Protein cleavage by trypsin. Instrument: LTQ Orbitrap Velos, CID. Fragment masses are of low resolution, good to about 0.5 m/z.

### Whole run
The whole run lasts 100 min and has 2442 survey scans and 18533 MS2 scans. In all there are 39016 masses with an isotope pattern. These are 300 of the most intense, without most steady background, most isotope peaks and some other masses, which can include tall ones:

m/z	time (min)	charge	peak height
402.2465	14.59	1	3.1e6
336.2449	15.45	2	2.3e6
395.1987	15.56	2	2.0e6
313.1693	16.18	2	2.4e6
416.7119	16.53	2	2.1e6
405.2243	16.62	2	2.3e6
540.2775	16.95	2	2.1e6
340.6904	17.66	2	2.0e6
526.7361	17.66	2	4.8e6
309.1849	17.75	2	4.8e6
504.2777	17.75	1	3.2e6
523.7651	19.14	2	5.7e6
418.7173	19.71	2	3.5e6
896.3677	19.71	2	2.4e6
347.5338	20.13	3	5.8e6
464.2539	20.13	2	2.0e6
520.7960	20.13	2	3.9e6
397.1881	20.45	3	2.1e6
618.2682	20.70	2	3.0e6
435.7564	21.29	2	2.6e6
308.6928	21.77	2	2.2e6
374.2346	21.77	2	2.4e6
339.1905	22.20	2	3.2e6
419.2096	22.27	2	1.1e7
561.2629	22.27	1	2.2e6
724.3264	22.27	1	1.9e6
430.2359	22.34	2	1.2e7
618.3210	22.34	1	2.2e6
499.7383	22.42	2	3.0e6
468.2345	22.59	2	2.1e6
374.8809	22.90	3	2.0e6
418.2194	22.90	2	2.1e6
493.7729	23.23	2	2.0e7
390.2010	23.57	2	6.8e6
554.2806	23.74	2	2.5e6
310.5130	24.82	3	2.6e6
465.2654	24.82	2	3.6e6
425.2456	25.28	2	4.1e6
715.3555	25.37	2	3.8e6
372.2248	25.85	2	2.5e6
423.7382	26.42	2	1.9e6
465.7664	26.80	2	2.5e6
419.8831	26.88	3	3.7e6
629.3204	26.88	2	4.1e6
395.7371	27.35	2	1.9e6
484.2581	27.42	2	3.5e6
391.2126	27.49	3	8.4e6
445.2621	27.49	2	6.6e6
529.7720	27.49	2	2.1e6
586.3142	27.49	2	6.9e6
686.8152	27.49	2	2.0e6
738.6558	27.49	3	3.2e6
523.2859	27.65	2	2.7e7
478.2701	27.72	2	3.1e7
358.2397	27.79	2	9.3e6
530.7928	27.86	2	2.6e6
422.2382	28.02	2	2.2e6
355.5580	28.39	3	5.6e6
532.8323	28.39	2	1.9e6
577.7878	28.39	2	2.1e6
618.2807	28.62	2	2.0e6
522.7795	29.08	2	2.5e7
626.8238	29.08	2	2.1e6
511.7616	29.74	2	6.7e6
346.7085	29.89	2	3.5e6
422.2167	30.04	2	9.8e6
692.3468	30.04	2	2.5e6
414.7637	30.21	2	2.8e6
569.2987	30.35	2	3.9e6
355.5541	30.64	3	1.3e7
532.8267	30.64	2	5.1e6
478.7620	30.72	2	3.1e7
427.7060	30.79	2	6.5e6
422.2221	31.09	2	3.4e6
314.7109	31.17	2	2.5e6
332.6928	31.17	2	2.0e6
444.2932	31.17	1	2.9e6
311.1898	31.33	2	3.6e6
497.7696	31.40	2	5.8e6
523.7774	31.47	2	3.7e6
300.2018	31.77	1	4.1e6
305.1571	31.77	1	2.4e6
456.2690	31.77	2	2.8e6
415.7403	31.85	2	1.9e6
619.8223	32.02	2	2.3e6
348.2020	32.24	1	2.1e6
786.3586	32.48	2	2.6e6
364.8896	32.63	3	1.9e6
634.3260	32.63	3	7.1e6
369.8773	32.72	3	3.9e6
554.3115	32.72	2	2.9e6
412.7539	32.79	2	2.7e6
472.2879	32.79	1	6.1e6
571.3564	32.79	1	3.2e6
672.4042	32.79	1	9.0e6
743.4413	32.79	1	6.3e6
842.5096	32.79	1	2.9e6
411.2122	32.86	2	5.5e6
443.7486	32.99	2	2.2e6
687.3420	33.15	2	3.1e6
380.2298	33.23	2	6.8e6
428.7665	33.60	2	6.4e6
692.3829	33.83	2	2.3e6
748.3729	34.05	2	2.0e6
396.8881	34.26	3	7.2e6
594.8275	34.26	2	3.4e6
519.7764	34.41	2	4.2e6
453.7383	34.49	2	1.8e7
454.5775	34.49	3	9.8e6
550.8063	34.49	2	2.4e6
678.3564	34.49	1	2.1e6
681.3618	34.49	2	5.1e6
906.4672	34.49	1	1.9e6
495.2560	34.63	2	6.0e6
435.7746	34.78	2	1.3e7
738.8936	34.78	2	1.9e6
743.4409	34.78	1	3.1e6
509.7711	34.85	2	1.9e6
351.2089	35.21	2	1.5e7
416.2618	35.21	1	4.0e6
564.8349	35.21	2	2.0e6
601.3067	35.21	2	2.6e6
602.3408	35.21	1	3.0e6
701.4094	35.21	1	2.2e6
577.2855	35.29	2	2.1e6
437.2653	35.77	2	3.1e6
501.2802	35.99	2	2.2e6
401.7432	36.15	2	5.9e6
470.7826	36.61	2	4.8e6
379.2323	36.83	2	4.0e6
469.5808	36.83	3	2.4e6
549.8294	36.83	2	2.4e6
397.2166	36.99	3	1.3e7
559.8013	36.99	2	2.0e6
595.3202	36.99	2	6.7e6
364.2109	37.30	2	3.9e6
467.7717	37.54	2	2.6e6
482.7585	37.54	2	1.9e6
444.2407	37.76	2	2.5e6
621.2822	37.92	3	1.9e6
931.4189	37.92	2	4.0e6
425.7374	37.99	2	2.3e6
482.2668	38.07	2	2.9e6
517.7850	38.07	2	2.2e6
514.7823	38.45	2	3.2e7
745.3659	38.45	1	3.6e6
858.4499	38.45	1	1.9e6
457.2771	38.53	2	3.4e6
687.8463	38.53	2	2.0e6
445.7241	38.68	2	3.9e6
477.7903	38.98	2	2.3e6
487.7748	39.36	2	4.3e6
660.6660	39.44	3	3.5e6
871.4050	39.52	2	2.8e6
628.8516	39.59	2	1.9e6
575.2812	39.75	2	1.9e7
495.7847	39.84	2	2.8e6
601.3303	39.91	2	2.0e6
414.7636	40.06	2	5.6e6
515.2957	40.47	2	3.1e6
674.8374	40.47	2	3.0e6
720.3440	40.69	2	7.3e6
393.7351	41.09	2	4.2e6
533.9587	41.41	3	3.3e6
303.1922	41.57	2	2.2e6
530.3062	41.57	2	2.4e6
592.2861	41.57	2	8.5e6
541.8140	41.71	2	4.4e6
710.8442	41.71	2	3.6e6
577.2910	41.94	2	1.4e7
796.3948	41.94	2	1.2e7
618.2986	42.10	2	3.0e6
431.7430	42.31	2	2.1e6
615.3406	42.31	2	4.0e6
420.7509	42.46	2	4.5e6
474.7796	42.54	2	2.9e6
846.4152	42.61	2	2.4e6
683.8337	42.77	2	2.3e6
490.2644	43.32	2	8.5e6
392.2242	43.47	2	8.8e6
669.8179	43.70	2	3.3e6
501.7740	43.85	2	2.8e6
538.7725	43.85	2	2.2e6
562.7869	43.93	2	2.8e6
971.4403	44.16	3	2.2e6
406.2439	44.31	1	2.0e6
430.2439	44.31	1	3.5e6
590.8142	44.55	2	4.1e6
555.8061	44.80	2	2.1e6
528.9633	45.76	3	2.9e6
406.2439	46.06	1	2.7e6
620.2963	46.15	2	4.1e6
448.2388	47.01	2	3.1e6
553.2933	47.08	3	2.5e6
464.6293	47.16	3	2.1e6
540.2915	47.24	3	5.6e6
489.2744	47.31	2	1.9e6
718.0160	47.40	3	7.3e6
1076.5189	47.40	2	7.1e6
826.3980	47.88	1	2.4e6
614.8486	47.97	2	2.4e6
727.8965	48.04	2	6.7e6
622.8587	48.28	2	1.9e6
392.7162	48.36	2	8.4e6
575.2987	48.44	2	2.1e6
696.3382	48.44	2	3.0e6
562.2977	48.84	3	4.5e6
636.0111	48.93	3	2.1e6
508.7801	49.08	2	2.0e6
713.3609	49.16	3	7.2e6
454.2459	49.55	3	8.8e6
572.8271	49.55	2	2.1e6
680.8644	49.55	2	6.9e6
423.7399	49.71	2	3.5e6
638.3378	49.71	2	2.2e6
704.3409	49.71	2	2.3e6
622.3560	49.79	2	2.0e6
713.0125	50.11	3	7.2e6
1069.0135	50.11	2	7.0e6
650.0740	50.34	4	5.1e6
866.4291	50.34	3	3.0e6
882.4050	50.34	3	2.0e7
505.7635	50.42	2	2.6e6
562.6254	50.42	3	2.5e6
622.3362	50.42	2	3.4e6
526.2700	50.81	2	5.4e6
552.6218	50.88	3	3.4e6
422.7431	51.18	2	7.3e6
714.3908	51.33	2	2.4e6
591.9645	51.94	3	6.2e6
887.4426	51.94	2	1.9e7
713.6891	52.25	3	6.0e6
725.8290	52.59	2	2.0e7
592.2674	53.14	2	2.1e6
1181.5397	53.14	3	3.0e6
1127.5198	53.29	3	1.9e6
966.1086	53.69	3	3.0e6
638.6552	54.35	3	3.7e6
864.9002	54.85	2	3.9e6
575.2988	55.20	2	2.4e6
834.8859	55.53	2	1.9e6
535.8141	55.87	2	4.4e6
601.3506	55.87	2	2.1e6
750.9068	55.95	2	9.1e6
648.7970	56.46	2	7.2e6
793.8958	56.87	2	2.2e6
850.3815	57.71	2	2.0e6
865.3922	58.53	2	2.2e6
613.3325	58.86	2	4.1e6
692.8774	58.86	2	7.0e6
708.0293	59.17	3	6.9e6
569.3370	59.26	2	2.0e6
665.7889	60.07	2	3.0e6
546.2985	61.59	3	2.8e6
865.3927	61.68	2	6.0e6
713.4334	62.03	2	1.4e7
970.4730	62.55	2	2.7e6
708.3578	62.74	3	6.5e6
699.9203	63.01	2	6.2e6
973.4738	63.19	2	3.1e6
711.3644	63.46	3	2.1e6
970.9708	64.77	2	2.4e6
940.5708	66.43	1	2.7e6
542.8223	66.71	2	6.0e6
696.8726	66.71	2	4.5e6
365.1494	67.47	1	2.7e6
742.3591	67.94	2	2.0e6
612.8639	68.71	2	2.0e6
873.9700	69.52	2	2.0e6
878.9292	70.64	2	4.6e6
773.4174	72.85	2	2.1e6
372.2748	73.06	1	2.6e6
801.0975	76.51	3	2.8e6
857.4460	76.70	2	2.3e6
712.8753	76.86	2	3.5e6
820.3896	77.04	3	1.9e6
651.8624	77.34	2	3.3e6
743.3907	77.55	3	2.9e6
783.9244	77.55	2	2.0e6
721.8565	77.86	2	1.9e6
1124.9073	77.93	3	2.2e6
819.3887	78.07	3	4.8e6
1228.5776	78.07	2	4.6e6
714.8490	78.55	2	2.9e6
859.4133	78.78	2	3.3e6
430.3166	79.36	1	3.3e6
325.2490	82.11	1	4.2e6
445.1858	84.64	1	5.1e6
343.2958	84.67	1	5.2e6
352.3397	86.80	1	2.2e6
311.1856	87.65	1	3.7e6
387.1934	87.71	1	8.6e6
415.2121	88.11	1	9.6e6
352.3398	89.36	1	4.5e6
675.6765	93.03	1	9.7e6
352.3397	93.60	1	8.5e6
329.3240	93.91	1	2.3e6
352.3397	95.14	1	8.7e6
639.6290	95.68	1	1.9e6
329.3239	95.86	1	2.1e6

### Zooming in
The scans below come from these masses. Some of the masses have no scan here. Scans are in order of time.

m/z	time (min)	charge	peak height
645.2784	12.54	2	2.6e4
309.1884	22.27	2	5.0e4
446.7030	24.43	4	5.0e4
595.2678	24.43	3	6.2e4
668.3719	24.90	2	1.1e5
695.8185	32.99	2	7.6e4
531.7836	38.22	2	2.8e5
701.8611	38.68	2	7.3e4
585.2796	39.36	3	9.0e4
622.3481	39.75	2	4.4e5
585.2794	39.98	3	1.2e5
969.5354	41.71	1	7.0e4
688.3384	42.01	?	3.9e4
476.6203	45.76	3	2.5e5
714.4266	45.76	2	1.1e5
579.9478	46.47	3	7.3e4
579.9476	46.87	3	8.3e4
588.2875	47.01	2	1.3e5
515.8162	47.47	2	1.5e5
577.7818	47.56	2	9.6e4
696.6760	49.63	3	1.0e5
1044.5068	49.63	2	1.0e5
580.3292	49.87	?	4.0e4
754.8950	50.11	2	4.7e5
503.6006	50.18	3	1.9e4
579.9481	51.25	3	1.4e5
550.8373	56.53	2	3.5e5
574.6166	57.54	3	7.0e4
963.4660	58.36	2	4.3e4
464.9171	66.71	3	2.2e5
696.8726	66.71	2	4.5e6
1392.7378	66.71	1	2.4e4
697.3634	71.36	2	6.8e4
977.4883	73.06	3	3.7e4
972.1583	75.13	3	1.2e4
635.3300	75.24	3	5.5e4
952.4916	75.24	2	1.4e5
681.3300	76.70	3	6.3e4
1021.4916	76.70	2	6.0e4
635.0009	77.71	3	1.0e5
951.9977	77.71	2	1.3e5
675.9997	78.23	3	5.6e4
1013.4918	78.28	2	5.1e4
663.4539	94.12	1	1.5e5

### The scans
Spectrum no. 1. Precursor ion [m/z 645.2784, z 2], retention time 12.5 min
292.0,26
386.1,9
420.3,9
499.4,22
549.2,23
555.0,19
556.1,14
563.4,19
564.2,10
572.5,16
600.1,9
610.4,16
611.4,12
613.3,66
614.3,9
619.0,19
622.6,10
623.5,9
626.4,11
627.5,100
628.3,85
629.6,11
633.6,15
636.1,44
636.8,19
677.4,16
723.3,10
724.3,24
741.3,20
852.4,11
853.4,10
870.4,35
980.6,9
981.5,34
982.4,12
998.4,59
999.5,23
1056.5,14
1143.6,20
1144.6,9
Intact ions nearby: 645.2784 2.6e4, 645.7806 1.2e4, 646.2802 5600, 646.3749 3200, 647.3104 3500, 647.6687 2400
Peak identities:
613.3  y6
741.3  y7 +Q
870.4  y8 +E
998.4  y9 +Q
292.0  b2 +YQ
420.3  b3 +Q
549.2  b4 +E
677.4  b5 +Q
1056.5  b9
1143.6  b10 +S
572.5  b10++
723.3  y7-H2O
724.3  y7-NH3
852.4  y8-H2O
636.1  precursor-H2O++
614.3  y6 isotope
999.5  y9 isotope
1144.6  b10 isotope
Potential peptides:
  YQQEQGGHQSQ | confident

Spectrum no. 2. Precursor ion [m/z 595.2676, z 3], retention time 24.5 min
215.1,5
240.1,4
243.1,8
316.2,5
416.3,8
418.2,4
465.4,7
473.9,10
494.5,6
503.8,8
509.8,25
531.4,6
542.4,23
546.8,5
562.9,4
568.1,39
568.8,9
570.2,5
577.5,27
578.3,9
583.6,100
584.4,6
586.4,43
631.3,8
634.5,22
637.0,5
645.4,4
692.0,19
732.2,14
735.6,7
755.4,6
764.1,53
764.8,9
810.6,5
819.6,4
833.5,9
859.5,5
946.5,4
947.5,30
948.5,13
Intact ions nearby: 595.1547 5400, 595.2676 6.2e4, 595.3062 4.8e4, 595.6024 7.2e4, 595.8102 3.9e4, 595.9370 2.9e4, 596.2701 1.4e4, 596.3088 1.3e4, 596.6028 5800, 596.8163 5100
Peak identities:
631.3  y5
416.3  y7++ +TV
946.5  y8 +D
473.9  y8++
542.4  y9++ +H
634.5  y11++ +AI
692.0  y12++ +D
735.6  y13++ +S
764.1  y14++ +G
509.8  y14+++
577.5  b11++
240.1  b2-H2O
570.2  b6-H2O
637.0  b12-H2O++
Potential peptides:
  EQGSDAIHDTVHEM(+15.99)AK | confident

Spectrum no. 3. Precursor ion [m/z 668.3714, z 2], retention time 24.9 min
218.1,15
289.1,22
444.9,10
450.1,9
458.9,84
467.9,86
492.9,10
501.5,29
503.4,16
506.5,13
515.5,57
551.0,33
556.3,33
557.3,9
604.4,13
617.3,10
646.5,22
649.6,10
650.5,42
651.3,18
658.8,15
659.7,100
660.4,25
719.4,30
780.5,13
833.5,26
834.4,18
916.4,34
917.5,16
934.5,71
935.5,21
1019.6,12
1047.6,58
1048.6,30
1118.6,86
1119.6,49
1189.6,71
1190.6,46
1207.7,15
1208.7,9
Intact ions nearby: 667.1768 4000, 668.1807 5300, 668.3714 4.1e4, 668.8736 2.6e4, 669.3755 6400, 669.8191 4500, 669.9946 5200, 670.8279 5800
Peak identities:
218.1  y2 +AK
289.1  y3 +A
503.4  y5 +TL
617.3  y6 +N
780.5  y7 +Y
556.3  b5
719.4  b6 +Y
833.5  b7 +N
934.5  b8 +T
467.9  b8++
1047.6  b9 +L
1118.6  b10 +A
1189.6  b11 +A
916.4  b8-H2O
1019.6  a9
659.7  precursor-H2O++
660.4  precursor-NH3++
557.3  b5 isotope
935.5  b8 isotope
1048.6  b9 isotope
1119.6  b10 isotope
1190.6  b11 isotope
Potential peptides:
  RAQTVYNTLAAK | confident

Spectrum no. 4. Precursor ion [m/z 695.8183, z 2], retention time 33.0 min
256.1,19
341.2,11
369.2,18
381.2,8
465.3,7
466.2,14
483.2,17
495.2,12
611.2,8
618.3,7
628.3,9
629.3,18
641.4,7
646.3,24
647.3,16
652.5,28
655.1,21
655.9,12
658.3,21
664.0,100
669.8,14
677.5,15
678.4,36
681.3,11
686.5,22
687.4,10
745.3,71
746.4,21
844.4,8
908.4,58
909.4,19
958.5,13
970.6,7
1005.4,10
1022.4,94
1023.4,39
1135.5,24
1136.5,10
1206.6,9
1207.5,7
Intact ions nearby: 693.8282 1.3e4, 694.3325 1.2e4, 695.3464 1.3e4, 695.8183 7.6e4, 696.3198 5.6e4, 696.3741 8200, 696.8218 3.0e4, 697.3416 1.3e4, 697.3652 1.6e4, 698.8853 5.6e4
Peak identities:
381.2  y3 +SM(+15.99)K
495.2  y4 +N
658.3  y5 +Y
745.3  y6 +S
908.4  y7 +Y
1022.4  y8 +N
1135.5  y9 +L
1206.6  y10 +A
652.5  y11++ +P
256.1  b3 +SPA
369.2  b4 +L
483.2  b5 +N
646.3  b6 +Y
641.4  y5-NH3
1005.4  y8-NH3
465.3  b5-H2O
466.2  b5-NH3
628.3  b6-H2O
629.3  b6-NH3
341.2  a4
618.3  a6
746.4  y6 isotope
909.4  y7 isotope
1023.4  y8 isotope
1136.5  y9 isotope
1207.5  y10 isotope
Potential peptides:
  SPALNYSYNSM(+15.99)K | confident

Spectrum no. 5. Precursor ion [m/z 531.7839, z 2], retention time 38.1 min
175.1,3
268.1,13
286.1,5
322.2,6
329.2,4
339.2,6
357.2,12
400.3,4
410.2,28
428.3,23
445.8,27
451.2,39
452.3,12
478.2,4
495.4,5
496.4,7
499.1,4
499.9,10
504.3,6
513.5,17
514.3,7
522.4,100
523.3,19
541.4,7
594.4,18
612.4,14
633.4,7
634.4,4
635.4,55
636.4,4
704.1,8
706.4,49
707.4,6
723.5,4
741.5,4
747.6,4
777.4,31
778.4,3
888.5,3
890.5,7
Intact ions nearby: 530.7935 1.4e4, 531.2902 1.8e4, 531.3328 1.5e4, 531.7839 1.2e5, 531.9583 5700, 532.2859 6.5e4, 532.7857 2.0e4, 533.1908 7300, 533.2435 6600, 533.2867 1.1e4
Peak identities:
175.1  y1 +R
322.2  y2 +M(+15.99)
451.2  y3 +E
522.4  y4 +A
635.4  y5 +L
706.4  y6 +A
777.4  y7 +A
890.5  y8 +I
445.8  y8++
496.4  y9++ +T
286.1  b3 +ATI
357.2  b4 +A
428.3  b5 +A
541.4  b6 +L
612.4  b7 +A
741.5  b8 +E
888.5  b9 +M(+15.99)
504.3  y4-H2O
268.1  b3-H2O
339.2  b4-H2O
410.2  b5-H2O
594.4  b7-H2O
723.5  b8-H2O
329.2  a4
400.3  a5
452.3  y3 isotope
636.4  y5 isotope
707.4  y6 isotope
778.4  y7 isotope
Potential peptides:
  ATIAALAEM(+15.99)R | confident

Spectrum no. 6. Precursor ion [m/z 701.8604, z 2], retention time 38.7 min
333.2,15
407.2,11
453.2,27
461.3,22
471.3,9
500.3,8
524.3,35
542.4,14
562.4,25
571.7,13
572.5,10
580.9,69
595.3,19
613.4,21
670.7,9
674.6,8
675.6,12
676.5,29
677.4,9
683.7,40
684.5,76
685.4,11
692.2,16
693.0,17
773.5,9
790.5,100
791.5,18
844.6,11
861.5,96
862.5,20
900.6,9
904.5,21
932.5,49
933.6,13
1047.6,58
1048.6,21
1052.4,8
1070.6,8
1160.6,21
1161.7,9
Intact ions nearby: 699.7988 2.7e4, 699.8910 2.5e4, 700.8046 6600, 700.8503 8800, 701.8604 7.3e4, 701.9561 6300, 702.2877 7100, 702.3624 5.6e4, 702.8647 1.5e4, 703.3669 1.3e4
Peak identities:
333.2  y3 +SVK
461.3  y5 +GA
562.4  y6 +T
676.5  y7 +N
790.5  y8 +N
861.5  y9 +A
932.5  y10 +A
1047.6  y11 +D
1160.6  y12 +L
580.9  y12++
471.3  b4
542.4  b5 +A
613.4  b6 +A
1070.6  b11
773.5  y8-NH3
453.2  b4-H2O
595.3  b6-H2O
1052.4  b11-H2O
524.3  b5-H2O or y11++
693.0  precursor-H2O++
677.4  y7 isotope
791.5  y8 isotope
862.5  y9 isotope
933.6  y10 isotope
1048.6  y11 isotope
1161.7  y12 isotope
Potential peptides:
  EILDAANNTGASVK | confident

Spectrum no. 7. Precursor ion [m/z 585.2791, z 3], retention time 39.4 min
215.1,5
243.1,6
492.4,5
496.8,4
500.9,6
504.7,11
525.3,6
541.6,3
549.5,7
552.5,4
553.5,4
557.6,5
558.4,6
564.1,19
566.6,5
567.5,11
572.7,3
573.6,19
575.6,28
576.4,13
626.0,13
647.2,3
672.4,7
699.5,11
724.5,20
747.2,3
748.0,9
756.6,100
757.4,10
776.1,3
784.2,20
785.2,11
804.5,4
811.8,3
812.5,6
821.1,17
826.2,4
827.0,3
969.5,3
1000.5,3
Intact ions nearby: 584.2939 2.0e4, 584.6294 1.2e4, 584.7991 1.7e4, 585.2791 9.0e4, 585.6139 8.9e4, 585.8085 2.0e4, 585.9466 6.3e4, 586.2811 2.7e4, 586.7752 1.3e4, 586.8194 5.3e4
Peak identities:
525.3  y5
672.4  y6 +M(+15.99)
1000.5  y9 +SQL
500.9  y9++
626.0  y11++ +SY
699.5  y12++ +M(+15.99)
756.6  y13++ +N
504.7  y13+++
821.1  y14++ +E
243.1  b2 +LE
969.5  b8
804.5  b14++
215.1  a2
Potential peptides:
  LENM(+15.99)SYSQLM(+15.99)GALHK | confident

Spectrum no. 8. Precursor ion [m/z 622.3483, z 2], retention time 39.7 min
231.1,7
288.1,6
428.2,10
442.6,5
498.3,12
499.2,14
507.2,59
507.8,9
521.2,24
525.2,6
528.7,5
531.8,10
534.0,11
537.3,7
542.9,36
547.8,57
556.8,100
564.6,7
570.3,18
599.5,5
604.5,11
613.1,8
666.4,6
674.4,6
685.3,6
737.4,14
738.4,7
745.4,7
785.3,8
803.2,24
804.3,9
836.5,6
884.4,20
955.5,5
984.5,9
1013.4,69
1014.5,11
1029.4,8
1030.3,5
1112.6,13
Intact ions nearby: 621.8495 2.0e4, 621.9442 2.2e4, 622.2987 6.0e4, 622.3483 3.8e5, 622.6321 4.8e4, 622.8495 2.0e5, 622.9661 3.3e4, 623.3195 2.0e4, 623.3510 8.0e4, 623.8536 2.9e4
Peak identities:
231.1  y2 +VI
674.4  y7
745.4  y8 +A
428.2  b4
499.2  b5 +A
570.3  b6 +A
785.3  b9 +GGT
884.4  b10 +V
1013.4  b11 +E
507.2  b11++
1112.6  b12 +V
556.8  b12++
666.4  b8-H2O
547.8  b12-H2O++
613.1  precursor-H2O++
1014.5  b11 isotope
Potential peptides:
  KAVEAAGGTVEVI | confident

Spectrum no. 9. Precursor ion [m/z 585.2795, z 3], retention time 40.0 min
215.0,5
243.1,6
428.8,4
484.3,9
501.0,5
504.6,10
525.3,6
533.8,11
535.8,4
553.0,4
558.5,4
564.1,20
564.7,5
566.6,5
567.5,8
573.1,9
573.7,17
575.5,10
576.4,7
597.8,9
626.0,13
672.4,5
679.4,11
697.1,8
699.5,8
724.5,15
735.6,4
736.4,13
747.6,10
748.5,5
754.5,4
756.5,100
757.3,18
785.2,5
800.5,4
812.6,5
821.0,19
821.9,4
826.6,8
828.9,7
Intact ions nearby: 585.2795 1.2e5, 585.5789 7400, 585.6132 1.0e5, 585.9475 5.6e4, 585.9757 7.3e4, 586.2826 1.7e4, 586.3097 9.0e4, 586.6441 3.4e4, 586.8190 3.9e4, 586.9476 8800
The same precursor as scan 7. The peaks in common include that scan's y5, y6, y9++, y11++, y12++, y13++, y13+++ and y14++.
Peak identities:
525.3  y5
672.4  y6 +M(+15.99)
501.0  y9++ +SQL
626.0  y11++ +SY
699.5  y12++ +M(+15.99)
756.5  y13++ +N
504.6  y13+++
821.0  y14++ +E
243.1  b2 +LE
679.4  b12++
747.6  y13-H2O++
Potential peptides:
  LENM(+15.99)SYSQLM(+15.99)GALHK | confident

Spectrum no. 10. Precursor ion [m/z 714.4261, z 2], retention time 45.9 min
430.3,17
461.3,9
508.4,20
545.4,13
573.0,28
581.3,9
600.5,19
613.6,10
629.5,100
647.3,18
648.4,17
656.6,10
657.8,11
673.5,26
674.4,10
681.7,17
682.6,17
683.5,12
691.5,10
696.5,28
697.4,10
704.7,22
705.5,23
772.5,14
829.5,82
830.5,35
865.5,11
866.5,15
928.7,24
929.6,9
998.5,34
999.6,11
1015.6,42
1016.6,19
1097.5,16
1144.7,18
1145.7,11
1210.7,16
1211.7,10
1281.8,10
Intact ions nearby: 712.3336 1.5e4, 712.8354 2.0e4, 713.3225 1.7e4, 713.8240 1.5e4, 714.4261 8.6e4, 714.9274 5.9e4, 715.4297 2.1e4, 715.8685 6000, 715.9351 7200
Peak identities:
430.3  y4
545.4  y5 +D
673.5  y6 +K
772.5  y7 +V
829.5  y8 +G
928.7  y9 +V
1015.6  y10 +S
508.4  y10++
1144.7  y11 +E
573.0  y11++
629.5  y12++ +L
998.5  b10
1097.5  b11 +V
1210.7  b12 +I
1281.8  b13 +A
581.3  b6-H2O
865.5  b9-H2O
866.5  b9-NH3
705.5  precursor-H2O++
674.4  y6 isotope
830.5  y8 isotope
929.6  y9 isotope
999.6  b10 isotope
1016.6  y10 isotope
1145.7  y11 isotope
1211.7  b12 isotope
Potential peptides:
  AVLESVGVKDVIAK | confident

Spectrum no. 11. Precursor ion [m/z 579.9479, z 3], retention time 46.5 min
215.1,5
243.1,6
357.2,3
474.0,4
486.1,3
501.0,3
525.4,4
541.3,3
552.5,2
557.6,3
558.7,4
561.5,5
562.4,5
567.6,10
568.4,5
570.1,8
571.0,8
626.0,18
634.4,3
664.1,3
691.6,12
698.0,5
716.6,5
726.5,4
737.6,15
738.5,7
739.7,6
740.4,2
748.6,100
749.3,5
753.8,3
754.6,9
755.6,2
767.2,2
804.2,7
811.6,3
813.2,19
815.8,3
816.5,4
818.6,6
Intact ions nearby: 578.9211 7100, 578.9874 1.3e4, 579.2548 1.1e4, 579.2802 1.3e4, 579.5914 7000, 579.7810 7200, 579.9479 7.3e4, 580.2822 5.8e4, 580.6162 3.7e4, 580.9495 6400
Compared with scan 7, this peptide measures about 15.99 Da lighter. The peaks in common include that scan's b2, y5, y9++ and y11++. Moved by the same mass, divided by the ion's charge: scan 7's y12++ to 691.6, y13++ to 748.6, y14++ to 813.2.
Peak identities:
525.4  y5
501.0  y9++
626.0  y11++ +SY
691.6  y12++ +M
748.6  y13++ +N
813.2  y14++ +E
243.1  b2 +LE
357.2  b3 +N
215.1  a2
Potential peptides:
  LENMSYSQLM(+15.99)GALHK | probable

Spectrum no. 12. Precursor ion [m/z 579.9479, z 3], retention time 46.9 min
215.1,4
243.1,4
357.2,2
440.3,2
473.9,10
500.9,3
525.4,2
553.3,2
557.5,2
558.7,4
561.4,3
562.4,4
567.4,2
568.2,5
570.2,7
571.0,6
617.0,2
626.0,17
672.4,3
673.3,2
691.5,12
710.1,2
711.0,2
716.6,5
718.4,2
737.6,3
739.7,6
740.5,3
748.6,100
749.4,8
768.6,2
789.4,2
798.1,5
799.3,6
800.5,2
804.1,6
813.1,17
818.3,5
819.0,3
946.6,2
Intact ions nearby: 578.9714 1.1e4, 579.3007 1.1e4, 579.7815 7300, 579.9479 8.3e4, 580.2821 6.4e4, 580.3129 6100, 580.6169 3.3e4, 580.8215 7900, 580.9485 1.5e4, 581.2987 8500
The same precursor as scan 11 and at about the same time. Shared peaks include that scan's b2, b3, y9++, y11++, y12++, y13++ and y14++.
Peak identities:
672.4  y6
500.9  y9++ +SQL
626.0  y11++ +SY
691.5  y12++ +M
748.6  y13++ +N
813.1  y14++ +E
243.1  b2 +LE
357.2  b3 +N
215.1  a2
Potential peptides:
  LENMSYSQLM(+15.99)GALHK | confident

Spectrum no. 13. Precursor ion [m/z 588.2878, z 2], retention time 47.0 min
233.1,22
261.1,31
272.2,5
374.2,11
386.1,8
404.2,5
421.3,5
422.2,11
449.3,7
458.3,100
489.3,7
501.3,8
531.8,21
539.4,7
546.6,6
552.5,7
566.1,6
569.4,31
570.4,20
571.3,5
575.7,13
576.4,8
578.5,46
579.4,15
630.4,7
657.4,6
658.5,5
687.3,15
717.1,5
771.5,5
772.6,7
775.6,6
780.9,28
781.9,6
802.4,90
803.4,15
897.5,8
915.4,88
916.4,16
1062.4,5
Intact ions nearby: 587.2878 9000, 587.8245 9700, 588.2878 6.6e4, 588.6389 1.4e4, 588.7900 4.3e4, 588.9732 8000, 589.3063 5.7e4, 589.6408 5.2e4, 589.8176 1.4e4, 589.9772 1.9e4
Peak identities:
272.2  y2 +PR
386.1  y3 +N
501.3  y4 +D
630.4  y5 +E
687.3  y6 +G
802.4  y7 +N(+0.98)
915.4  y8 +L
458.3  y8++
1062.4  y9 +F
531.8  y9++
261.1  b2 +IF
374.2  b3 +L
489.3  b4 +N(+0.98)
897.5  y8-H2O
449.3  y8-H2O++
657.4  b6-H2O
233.1  a2
803.4  y7 isotope
916.4  y8 isotope
Potential peptides:
  IFLN(+0.98)GEDNPR | confident

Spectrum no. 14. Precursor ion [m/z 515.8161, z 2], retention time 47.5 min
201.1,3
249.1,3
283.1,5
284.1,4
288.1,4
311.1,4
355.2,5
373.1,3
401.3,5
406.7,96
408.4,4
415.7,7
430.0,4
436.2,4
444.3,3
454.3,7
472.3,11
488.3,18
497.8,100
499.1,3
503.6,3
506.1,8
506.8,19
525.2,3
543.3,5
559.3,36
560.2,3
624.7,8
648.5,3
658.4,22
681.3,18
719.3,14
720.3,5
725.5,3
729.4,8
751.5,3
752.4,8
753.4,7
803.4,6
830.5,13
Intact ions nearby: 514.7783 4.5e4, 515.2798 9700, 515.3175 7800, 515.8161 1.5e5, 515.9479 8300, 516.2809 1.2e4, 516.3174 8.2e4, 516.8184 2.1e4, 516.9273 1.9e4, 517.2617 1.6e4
Peak identities:
288.1  y2 +LR
401.3  y3 +I
488.3  y4 +S
559.3  y5 +A
658.4  y6 +V
729.4  y7 +A
830.5  y8 +T
415.7  y8++
201.1  b2 +LS
373.1  b4 +TA
472.3  b5 +V
543.3  b6 +A
406.7  y8-H2O++
355.2  b4-H2O
454.3  b5-H2O
525.2  b6-H2O
725.5  b8-H2O
444.3  a5
506.8  precursor-H2O++
560.2  y5 isotope
Potential peptides:
  LSTAVASILR | confident

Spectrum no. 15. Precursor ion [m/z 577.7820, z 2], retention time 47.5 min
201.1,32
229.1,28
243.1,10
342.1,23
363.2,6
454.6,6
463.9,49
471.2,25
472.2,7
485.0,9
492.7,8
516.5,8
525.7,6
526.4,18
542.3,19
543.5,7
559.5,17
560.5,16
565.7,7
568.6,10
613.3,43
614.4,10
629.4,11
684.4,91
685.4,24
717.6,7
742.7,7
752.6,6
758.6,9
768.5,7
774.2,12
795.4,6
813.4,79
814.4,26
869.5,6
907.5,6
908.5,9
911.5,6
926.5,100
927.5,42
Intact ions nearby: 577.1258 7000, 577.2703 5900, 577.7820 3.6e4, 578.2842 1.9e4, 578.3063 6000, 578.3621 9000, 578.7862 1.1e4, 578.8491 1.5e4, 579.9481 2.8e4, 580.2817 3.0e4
Peak identities:
363.2  y3 +DTK
526.4  y4 +Y
613.3  y5 +S
684.4  y6 +A
813.4  y7 +E
926.5  y8 +L
463.9  y8++
229.1  b2 +N(+0.98)I
342.1  b3 +L
471.2  b4 +E
542.3  b5 +A
629.4  b6 +S
907.5  b8 +YD
795.4  y7-H2O
908.5  y8-H2O
201.1  a2
568.6  precursor-H2O++
472.2  b4 isotope
543.5  b5 isotope
614.4  y5 isotope
685.4  y6 isotope
814.4  y7 isotope
927.5  y8 isotope
Potential peptides:
  N(+0.98)ILEASYDTK | confident

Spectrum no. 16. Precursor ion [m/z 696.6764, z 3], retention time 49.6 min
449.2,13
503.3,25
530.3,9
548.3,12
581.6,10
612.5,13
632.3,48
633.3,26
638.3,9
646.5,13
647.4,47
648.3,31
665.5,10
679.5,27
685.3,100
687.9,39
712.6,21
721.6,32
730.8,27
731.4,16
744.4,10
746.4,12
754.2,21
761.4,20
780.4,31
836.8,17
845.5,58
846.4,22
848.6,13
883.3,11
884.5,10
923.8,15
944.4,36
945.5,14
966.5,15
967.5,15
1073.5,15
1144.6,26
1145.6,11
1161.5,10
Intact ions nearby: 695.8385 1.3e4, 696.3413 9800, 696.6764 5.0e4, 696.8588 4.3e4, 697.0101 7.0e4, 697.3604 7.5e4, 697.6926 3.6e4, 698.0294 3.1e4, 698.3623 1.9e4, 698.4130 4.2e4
Peak identities:
647.4  y5
754.2  y13++
923.8  y16++ +PQN
679.5  b7
721.6  b14++
612.5  b12-H2O++
712.6  b14-H2O++
Potential peptides:
  GGQPQNPYITQGSIPRPDY | possible

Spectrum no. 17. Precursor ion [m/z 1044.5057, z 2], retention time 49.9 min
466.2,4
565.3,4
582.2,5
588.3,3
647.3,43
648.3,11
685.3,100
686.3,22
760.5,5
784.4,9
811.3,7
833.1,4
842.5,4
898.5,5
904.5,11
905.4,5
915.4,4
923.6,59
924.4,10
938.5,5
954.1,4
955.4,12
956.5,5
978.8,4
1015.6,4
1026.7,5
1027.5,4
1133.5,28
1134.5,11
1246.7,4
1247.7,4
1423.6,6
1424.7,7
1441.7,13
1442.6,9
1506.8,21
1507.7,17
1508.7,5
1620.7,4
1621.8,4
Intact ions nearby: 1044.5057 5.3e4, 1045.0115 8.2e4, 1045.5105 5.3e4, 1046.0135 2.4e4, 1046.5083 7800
Peak identities:
647.3  y5
760.5  y6 +I
904.5  y8 +GS
1133.5  y10 +TQ
1246.7  y11 +I
1506.8  y13 +PY
1620.7  y14 +N
923.6  y16++ +PQ
582.2  b6
842.5  b8 +PY
955.4  b9 +I
1441.7  b14
954.1  b18++
1015.6  y9-NH3
565.3  b6-NH3
938.5  b9-NH3
1423.6  b14-H2O
1424.7  b14-NH3
648.3  y5 isotope
905.4  y8 isotope
956.5  b9 isotope
1134.5  y10 isotope
1247.7  y11 isotope
1442.6  b14 isotope
1507.7  y13 isotope
1621.8  y14 isotope
Potential peptides:
  GGQPQNPYITQGSIPRPDY | confident

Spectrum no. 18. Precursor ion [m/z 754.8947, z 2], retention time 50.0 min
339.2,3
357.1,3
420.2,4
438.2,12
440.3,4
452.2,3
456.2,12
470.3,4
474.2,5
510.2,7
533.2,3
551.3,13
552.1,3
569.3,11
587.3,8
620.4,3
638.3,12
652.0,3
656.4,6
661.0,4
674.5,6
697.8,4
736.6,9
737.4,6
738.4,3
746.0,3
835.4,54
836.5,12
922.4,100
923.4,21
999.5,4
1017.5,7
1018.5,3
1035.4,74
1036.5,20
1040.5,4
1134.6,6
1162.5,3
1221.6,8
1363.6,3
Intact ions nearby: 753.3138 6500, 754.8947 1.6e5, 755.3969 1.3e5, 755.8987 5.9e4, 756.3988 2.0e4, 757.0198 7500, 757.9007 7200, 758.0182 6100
Peak identities:
510.2  y4
835.4  y7 +PEV
922.4  y8 +S
1035.4  y9 +L
1221.6  y11 +SV
661.0  y12++ +V
474.2  b5
587.3  b6 +L
674.5  b7 +S
999.5  b10 +PEV
1162.5  b11 +Y
1017.5  y9-H2O
357.1  b4-H2O
456.2  b5-H2O
569.3  b6-H2O
656.4  b7-H2O
746.0  precursor-H2O++
836.5  y7 isotope
923.4  y8 isotope
1036.5  y9 isotope
Potential peptides:
  STVSVLSPEVYAEK | confident

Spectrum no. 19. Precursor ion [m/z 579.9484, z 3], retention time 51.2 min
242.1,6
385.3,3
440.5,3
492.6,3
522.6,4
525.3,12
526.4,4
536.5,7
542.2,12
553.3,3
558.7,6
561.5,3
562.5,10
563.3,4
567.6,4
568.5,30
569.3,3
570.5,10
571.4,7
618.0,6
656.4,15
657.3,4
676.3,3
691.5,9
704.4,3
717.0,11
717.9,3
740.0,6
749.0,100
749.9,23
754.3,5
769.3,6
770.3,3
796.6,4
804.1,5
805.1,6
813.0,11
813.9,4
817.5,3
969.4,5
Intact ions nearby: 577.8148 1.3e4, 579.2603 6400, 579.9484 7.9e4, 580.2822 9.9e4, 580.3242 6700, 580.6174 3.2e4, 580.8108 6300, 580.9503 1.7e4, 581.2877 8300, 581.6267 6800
Same precursor as scan 11, but 5 min later. A modification may sit on another residue here, which would move the fragments between the two sites. The peaks in common include scan 11's y5, y12++ and y14++.
Peak identities:
525.3  y5
656.4  y6 +M
385.3  y7++ +L
618.0  y11++
691.5  y12++ +M(+15.99)
813.0  y14++ +EN
754.3  b6
969.4  b8 +SQ
796.6  b14++
542.2  b9++ or y14+++
526.4  y5 isotope
657.3  y6 isotope
Potential peptides:
  LENM(+15.99)SYSQLMGALHK | confident

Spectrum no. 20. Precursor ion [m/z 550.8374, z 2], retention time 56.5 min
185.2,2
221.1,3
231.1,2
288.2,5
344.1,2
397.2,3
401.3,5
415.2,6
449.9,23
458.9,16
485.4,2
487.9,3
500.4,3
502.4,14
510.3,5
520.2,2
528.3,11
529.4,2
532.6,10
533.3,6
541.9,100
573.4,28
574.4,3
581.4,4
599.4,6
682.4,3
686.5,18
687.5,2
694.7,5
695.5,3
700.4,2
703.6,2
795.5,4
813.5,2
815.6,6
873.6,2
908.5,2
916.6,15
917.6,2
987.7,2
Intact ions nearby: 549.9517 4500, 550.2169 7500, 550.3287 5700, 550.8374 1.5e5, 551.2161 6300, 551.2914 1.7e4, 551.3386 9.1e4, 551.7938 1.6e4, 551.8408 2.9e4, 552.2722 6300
Peak identities:
502.4  y4
485.4  y4-NH3
541.9  precursor-H2O++
Potential peptides:
  SSLLTPTIIR | confident

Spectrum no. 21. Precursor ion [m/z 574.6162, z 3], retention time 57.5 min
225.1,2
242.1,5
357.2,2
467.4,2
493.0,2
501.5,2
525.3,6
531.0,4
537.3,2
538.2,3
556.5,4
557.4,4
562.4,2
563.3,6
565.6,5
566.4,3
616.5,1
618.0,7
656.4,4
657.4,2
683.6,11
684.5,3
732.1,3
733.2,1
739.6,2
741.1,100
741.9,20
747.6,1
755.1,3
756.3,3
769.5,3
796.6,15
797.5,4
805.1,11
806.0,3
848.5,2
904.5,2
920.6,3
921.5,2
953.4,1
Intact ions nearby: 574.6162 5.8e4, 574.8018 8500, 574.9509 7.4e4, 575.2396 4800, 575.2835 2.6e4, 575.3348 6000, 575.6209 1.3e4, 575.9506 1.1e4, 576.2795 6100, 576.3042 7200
Against scan 11, this peptide measures about 16.00 Da lighter. Recurring here: scan 11's b3 and y5. Shifted by that mass, divided by the ion's charge: that scan's y11++ to 618.0, y12++ to 683.6, y14++ to 805.1.
Peak identities:
525.3  y5
656.4  y6 +M
769.5  y7 +L
618.0  y11++
683.6  y12++ +M
805.1  y14++ +EN
357.2  b3 +LEN
953.4  b8
557.4  b5-H2O
657.4  y6 isotope
Potential peptides:
  LENMSYSQLMGALHK | confident

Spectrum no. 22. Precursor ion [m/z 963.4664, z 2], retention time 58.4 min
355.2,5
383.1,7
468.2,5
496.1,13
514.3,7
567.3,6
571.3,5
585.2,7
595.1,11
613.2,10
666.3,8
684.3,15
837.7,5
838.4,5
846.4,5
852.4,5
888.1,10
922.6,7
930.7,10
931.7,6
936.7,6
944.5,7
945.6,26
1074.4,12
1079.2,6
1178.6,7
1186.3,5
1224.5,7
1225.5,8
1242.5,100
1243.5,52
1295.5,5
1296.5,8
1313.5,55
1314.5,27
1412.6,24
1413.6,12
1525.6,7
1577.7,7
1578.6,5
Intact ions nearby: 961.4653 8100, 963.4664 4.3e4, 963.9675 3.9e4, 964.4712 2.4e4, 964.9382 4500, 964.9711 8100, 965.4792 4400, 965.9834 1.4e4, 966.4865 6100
Peak identities:
1074.4  y10
1242.5  y12 +PA
1313.5  y13 +A
1412.6  y14 +V
1525.6  y15 +I
514.3  b5
613.2  b6 +V
684.3  b7 +A
852.4  b9 +PA
1577.7  b16
846.4  b17++ +N
1224.5  y12-H2O
1225.5  y12-NH3
1295.5  y13-H2O
1296.5  y13-NH3
383.1  b4-H2O
496.1  b5-H2O
595.1  b6-H2O
666.3  b7-H2O
888.1  b18-H2O++
585.2  a6
1243.5  y12 isotope
1314.5  y13 isotope
1413.6  y14 isotope
1578.6  b16 isotope
Potential peptides:
  EGDVIVAPAGSIM(+15.99)HLANTD | probable

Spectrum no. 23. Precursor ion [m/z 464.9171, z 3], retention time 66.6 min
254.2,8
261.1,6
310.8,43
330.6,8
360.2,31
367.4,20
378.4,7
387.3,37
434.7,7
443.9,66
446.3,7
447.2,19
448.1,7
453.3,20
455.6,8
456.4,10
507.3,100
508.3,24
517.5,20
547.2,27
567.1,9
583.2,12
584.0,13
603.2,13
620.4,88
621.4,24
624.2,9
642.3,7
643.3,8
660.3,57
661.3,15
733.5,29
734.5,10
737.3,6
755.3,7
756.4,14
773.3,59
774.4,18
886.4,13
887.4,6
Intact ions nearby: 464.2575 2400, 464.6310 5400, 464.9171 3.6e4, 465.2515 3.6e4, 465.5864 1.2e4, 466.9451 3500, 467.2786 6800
Peak identities:
261.1  y2 +NK
360.2  y3 +V
507.3  y4 +F
254.2  y4++
620.4  y5 +L
310.8  y5++
733.5  y6 +L
367.4  y6++
603.2  y10++
547.2  b5
660.3  b6 +L
330.6  b6++
773.3  b7 +L
387.3  b7++
886.4  b8 +L
443.9  b8++
517.5  b9++ +F
567.1  b10++ +V
624.2  b11++ +N
642.3  b6-H2O
755.3  b7-H2O
756.4  b7-NH3
378.4  b7-H2O++
434.7  b8-H2O++
508.3  y4 isotope
621.4  y5 isotope
661.3  b6 isotope
734.5  y6 isotope
774.4  b7 isotope
887.4  b8 isotope
Potential peptides:
  STDNELLLFVNK | confident

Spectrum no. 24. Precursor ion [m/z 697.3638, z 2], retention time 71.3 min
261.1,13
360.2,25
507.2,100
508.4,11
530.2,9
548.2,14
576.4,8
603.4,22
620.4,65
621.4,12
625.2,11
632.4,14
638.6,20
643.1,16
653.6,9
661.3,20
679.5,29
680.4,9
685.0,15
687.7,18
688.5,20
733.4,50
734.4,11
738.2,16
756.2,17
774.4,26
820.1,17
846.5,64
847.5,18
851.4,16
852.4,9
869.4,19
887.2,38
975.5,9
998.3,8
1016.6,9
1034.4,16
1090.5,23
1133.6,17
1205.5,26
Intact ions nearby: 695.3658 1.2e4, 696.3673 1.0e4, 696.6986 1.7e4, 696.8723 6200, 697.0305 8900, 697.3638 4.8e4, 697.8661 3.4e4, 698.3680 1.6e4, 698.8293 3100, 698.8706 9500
Against scan 23, the neutral mass is about 0.98 Da heavier. The peaks in common include scan 23's y2, y3, y4, y5, y6 and y10++.
Peak identities:
261.1  y2 +NK
360.2  y3 +V
507.2  y4 +F
620.4  y5 +L
733.4  y6 +L
846.5  y7 +L
975.5  y8 +E
1090.5  y9 +N(+0.98)
1205.5  y10 +D
603.4  y10++
548.2  b5
661.3  b6 +L
774.4  b7 +L
887.2  b8 +L
1034.4  b9 +F
1133.6  b10 +V
530.2  b5-H2O
643.1  b6-H2O
756.2  b7-H2O
869.4  b8-H2O
688.5  precursor-H2O++
508.4  y4 isotope
621.4  y5 isotope
734.4  y6 isotope
847.5  y7 isotope
Potential peptides:
  STDN(+0.98)ELLLFVNK | confident

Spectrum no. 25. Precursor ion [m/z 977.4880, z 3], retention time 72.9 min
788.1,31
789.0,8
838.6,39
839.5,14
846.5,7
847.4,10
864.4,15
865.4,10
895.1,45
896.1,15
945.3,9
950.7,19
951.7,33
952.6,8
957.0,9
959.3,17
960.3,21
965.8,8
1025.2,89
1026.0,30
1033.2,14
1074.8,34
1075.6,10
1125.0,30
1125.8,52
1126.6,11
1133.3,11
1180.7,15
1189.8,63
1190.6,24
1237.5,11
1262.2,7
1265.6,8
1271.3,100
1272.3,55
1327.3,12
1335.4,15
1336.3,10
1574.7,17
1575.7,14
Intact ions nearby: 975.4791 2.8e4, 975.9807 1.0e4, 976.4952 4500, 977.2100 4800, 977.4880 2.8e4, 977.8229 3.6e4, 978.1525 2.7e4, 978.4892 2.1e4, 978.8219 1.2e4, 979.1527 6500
Peak identities:
1265.6  y11
1574.7  y14 +PVL
788.1  y14++
838.6  y15++ +T
895.1  y16++ +L
951.7  y17++ +I
1025.2  y18++ +F
1074.8  y19++ +V
1125.0  y20++ +T
1189.8  y21++ +E
1271.3  y22++ +Y
1335.4  y23++ +Q
1180.7  y21-H2O++
1262.2  y22-H2O++
864.4  b7-H2O
1237.5  b10-H2O
865.4  b7-H2O isotope
1575.7  y14 isotope
Potential peptides:
  M(+15.99)NQYETVFILTPVLSDEQMKETVAK | probable

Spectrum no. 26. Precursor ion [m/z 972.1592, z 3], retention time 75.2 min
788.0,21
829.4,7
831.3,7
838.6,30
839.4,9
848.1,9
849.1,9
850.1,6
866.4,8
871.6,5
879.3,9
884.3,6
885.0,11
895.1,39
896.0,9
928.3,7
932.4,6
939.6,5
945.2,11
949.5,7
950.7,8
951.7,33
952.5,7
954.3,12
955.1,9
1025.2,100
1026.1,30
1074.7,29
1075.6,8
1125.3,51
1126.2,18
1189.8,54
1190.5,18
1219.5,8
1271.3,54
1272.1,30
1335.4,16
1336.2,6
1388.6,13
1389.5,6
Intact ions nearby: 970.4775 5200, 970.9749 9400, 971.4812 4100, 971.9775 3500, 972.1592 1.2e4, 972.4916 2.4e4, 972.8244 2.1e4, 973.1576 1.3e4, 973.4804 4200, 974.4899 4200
Against scan 25, the neutral mass is about 15.99 Da lighter. Shared peaks include that scan's y16++, y17++, y18++, y19++, y20++, y21++, y22++ and y23++.
Peak identities:
788.0  y14++
838.6  y15++ +T
895.1  y16++ +L
951.7  y17++ +I
1025.2  y18++ +F
1074.7  y19++ +V
1125.3  y20++ +T
1189.8  y21++ +E
1271.3  y22++ +Y
848.1  y22+++
1335.4  y23++ +Q
866.4  b7
Potential peptides:
  MNQYETVFILTPVLSDEQMKETVAK | probable

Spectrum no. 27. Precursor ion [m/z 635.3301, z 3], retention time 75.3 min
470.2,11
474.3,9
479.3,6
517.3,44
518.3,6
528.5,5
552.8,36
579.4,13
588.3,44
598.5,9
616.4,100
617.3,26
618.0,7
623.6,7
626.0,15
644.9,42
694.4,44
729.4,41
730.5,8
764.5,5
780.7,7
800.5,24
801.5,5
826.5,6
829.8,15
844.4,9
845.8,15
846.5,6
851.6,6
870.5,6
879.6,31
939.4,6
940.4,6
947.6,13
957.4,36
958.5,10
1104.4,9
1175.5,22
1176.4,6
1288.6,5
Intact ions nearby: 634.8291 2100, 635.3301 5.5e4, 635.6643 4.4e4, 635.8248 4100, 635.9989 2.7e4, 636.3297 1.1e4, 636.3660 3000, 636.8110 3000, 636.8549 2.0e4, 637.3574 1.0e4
Peak identities:
517.3  y5
616.4  y6 +V
729.4  y7 +L
800.5  y8 +A
947.6  y9 +F
474.3  y9++
845.8  y17++
844.4  b9
957.4  b10 +L
479.3  b10++
1104.4  b11 +F
552.8  b11++
1175.5  b12 +A
588.3  b12++
1288.6  b13 +L
644.9  b13++
694.4  b14++ +V
829.8  b17++ +N(+0.98)GV
879.6  b18++ +V
939.4  b10-H2O
940.4  b10-NH3
470.2  b10-H2O++
579.4  b12-H2O++
870.5  b18-H2O++
518.3  y5 isotope
617.3  y6 isotope
730.5  y7 isotope
801.5  y8 isotope
958.5  b10 isotope
1176.4  b12 isotope
Potential peptides:
  NVGQGGDDTLFALVN(+0.98)GVVK | probable

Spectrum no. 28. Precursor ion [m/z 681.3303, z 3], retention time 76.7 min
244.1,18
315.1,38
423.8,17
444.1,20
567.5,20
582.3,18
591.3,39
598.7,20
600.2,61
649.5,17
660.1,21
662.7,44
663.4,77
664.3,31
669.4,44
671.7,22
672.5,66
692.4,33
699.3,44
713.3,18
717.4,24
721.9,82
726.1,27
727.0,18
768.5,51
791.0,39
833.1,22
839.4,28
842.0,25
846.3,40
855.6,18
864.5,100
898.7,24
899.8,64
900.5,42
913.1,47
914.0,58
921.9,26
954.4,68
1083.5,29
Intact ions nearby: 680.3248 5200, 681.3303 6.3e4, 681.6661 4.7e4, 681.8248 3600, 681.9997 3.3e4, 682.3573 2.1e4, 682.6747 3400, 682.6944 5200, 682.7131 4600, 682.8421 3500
Peak identities:
244.1  y2 +PK
315.1  y3 +A
444.1  y4 +E
591.3  y5 +F
692.4  y6 +T
839.4  y7 +F
954.4  y8 +D
1083.5  y9 +E
598.7  y10++ +L
672.5  y11++ +M(+15.99)
721.9  y12++ +V
921.9  y16++
600.2  b6
699.3  b7 +V
846.3  b8 +M(+15.99)
423.8  b8++
726.1  b13++
864.5  b15++ +FE
899.8  b16++ +A
582.3  b6-H2O
717.4  b13-H2O++
791.0  b14-H2O++
855.6  b15-H2O++
713.3  y12-NH3++ or y12-H2O++
Potential peptides:
  AQESAIVM(+15.99)LEDFTFEAPK | confident

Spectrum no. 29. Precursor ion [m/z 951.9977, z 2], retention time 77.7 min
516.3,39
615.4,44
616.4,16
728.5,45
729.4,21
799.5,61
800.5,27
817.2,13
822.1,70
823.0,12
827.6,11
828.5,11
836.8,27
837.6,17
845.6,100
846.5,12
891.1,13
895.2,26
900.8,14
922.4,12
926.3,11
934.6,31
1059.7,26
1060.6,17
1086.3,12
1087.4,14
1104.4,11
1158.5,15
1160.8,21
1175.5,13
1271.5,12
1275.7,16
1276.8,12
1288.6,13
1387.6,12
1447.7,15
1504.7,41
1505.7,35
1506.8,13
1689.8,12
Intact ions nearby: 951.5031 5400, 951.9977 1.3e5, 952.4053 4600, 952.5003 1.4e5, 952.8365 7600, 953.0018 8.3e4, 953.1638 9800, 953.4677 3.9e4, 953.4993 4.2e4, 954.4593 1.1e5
Against scan 27, this peptide measures about 0.99 Da lighter. The peaks in common include scan 27's b11, b12, b13 and y17++.
Peak identities:
516.3  y5
615.4  y6 +V
728.5  y7 +L
799.5  y8 +A
1059.7  y10 +LF
1160.8  y11 +T
1275.7  y12 +D
1447.7  y14 +GD
1504.7  y15 +G
817.2  y16++ +Q
1689.8  y17 +G
845.6  y17++
895.2  y18++ +V
1104.4  b11
1175.5  b12 +A
1288.6  b13 +L
1387.6  b14 +V
1087.4  b11-NH3
1158.5  b12-NH3
1271.5  b13-NH3
616.4  y6 isotope
729.4  y7 isotope
800.5  y8 isotope
1060.6  y10 isotope
1276.8  y12 isotope
1505.7  y15 isotope
Potential peptides:
  NVGQGGDDTLFALVNGVVK | confident

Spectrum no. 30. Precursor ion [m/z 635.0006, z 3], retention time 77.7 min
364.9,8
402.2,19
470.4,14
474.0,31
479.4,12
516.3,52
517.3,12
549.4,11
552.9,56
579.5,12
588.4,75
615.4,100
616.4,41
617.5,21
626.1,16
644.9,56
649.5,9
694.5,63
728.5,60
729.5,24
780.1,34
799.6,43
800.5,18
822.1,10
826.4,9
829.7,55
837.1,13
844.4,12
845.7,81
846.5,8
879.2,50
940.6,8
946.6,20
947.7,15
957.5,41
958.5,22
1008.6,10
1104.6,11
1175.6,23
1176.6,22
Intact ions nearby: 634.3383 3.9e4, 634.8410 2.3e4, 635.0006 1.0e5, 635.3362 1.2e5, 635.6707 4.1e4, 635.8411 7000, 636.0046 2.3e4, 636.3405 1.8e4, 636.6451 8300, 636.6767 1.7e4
The same neutral mass as scan 29, in a different charge state and at about the same time. Recurring here: scan 29's b11, b12, y5, y6, y7, y8 and y17++.
Peak identities:
402.2  y4
516.3  y5 +N
615.4  y6 +V
728.5  y7 +L
364.9  y7++
799.6  y8 +A
946.6  y9 +F
474.0  y9++
845.7  y17++
844.4  b9
957.5  b10 +L
479.4  b10++
1104.6  b11 +F
552.9  b11++
1175.6  b12 +A
588.4  b12++
644.9  b13++ +L
694.5  b14++ +V
780.1  b16++ +NG
829.7  b17++ +V
879.2  b18++ +V
826.4  b9-H2O
470.4  b10-H2O++
579.5  b12-H2O++
517.3  y5 isotope
616.4  y6 isotope
729.5  y7 isotope
800.5  y8 isotope
947.7  y9 isotope
958.5  b10 isotope
1176.6  b12 isotope
Potential peptides:
  NVGQGGDDTLFALVNGVVK | probable

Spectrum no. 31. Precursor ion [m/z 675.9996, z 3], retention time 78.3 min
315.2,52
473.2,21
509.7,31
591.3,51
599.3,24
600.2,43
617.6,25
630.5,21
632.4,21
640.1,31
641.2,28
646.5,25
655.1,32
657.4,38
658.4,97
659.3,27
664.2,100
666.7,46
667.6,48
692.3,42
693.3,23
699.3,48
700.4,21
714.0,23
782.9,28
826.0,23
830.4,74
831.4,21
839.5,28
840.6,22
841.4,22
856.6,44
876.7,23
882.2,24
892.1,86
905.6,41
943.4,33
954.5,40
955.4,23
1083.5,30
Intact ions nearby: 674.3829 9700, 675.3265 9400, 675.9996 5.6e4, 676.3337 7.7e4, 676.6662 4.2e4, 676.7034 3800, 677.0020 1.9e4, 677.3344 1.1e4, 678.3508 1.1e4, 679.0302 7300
Relative to scan 28, this peptide measures about 15.99 Da lighter. Recurring here: that scan's b6, b7, y3, y5, y6, y7, y8 and y9. Shifted by that mass, divided by the ion's charge: scan 28's b8 to 830.4, b15++ to 856.6, b16++ to 892.1, y11++ to 664.2, y12++ to 714.0.
Peak identities:
315.2  y3 +APK
591.3  y5 +FE
692.3  y6 +T
839.5  y7 +F
954.5  y8 +D
1083.5  y9 +E
599.3  y10++ +L
664.2  y11++ +M
714.0  y12++ +V
600.2  b6
699.3  b7 +V
830.4  b8 +M
943.4  b9 +L
667.6  b12++ +EDF
856.6  b15++ +TFE
892.1  b16++ +A
782.9  b14-H2O++
693.3  y6 isotope
700.4  b7 isotope
831.4  b8 isotope
955.4  y8 isotope
Potential peptides:
  AQESAIVMLEDFTFEAPK | confident

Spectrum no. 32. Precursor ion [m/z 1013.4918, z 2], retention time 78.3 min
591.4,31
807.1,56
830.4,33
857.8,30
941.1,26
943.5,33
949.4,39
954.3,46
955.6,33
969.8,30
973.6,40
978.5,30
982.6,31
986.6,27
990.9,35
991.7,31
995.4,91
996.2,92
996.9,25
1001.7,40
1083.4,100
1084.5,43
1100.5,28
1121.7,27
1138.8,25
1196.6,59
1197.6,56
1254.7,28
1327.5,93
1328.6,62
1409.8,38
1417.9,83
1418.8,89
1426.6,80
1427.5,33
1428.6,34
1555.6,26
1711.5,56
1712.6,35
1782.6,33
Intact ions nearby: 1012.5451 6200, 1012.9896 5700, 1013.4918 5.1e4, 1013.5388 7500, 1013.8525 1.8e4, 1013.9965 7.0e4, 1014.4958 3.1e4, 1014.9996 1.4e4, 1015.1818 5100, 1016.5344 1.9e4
The same neutral mass as scan 31, at another charge and at about the same time. Shared peaks include scan 31's b8, b9, y5, y8 and y9.
Peak identities:
591.4  y5
954.3  y8 +DFT
1083.4  y9 +E
1196.6  y10 +L
1327.5  y11 +M
1426.6  y12 +V
830.4  b8
943.5  b9 +L
1711.5  b15
1782.6  b16 +A
1084.5  y9 isotope
1328.6  y11 isotope
1427.5  y12 isotope
1712.6  b15 isotope
Potential peptides:
  AQESAIVMLEDFTFEAPK | confident

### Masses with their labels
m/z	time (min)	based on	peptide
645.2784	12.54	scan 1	YQQEQGGHQSQ
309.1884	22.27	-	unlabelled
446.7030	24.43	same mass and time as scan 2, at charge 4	EQGSDAIHDTVHEM(+15.99)AK
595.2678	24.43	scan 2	EQGSDAIHDTVHEM(+15.99)AK
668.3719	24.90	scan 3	RAQTVYNTLAAK
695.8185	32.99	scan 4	SPALNYSYNSM(+15.99)K
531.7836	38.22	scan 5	ATIAALAEM(+15.99)R
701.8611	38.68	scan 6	EILDAANNTGASVK
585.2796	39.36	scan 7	LENM(+15.99)SYSQLM(+15.99)GALHK
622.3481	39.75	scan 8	KAVEAAGGTVEVI
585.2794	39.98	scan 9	LENM(+15.99)SYSQLM(+15.99)GALHK
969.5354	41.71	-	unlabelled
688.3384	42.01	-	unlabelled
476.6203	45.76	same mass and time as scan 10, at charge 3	AVLESVGVKDVIAK
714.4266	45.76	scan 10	AVLESVGVKDVIAK
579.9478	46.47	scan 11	LENMSYSQLM(+15.99)GALHK
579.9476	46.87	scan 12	LENMSYSQLM(+15.99)GALHK
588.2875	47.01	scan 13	IFLN(+0.98)GEDNPR
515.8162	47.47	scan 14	LSTAVASILR
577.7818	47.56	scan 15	N(+0.98)ILEASYDTK
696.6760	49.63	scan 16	GGQPQNPYITQGSIPRPDY (uncertain)
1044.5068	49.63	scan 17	GGQPQNPYITQGSIPRPDY
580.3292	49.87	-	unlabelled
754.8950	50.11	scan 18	STVSVLSPEVYAEK
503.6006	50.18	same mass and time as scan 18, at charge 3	STVSVLSPEVYAEK
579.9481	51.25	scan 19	LENM(+15.99)SYSQLMGALHK
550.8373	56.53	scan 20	SSLLTPTIIR
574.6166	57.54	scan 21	LENMSYSQLMGALHK
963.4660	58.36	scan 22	EGDVIVAPAGSIM(+15.99)HLANTD
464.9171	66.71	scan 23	STDNELLLFVNK
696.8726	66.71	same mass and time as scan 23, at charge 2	STDNELLLFVNK
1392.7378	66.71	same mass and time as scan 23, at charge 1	STDNELLLFVNK
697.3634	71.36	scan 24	STDN(+0.98)ELLLFVNK
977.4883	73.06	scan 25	M(+15.99)NQYETVFILTPVLSDEQMKETVAK
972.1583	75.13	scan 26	MNQYETVFILTPVLSDEQMKETVAK
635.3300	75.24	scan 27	NVGQGGDDTLFALVN(+0.98)GVVK
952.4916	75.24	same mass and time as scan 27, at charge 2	NVGQGGDDTLFALVN(+0.98)GVVK
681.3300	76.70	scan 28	AQESAIVM(+15.99)LEDFTFEAPK
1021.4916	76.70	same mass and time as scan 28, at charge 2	AQESAIVM(+15.99)LEDFTFEAPK
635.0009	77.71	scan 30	NVGQGGDDTLFALVNGVVK
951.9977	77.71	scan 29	NVGQGGDDTLFALVNGVVK
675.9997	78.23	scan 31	AQESAIVMLEDFTFEAPK
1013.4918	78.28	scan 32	AQESAIVMLEDFTFEAPK
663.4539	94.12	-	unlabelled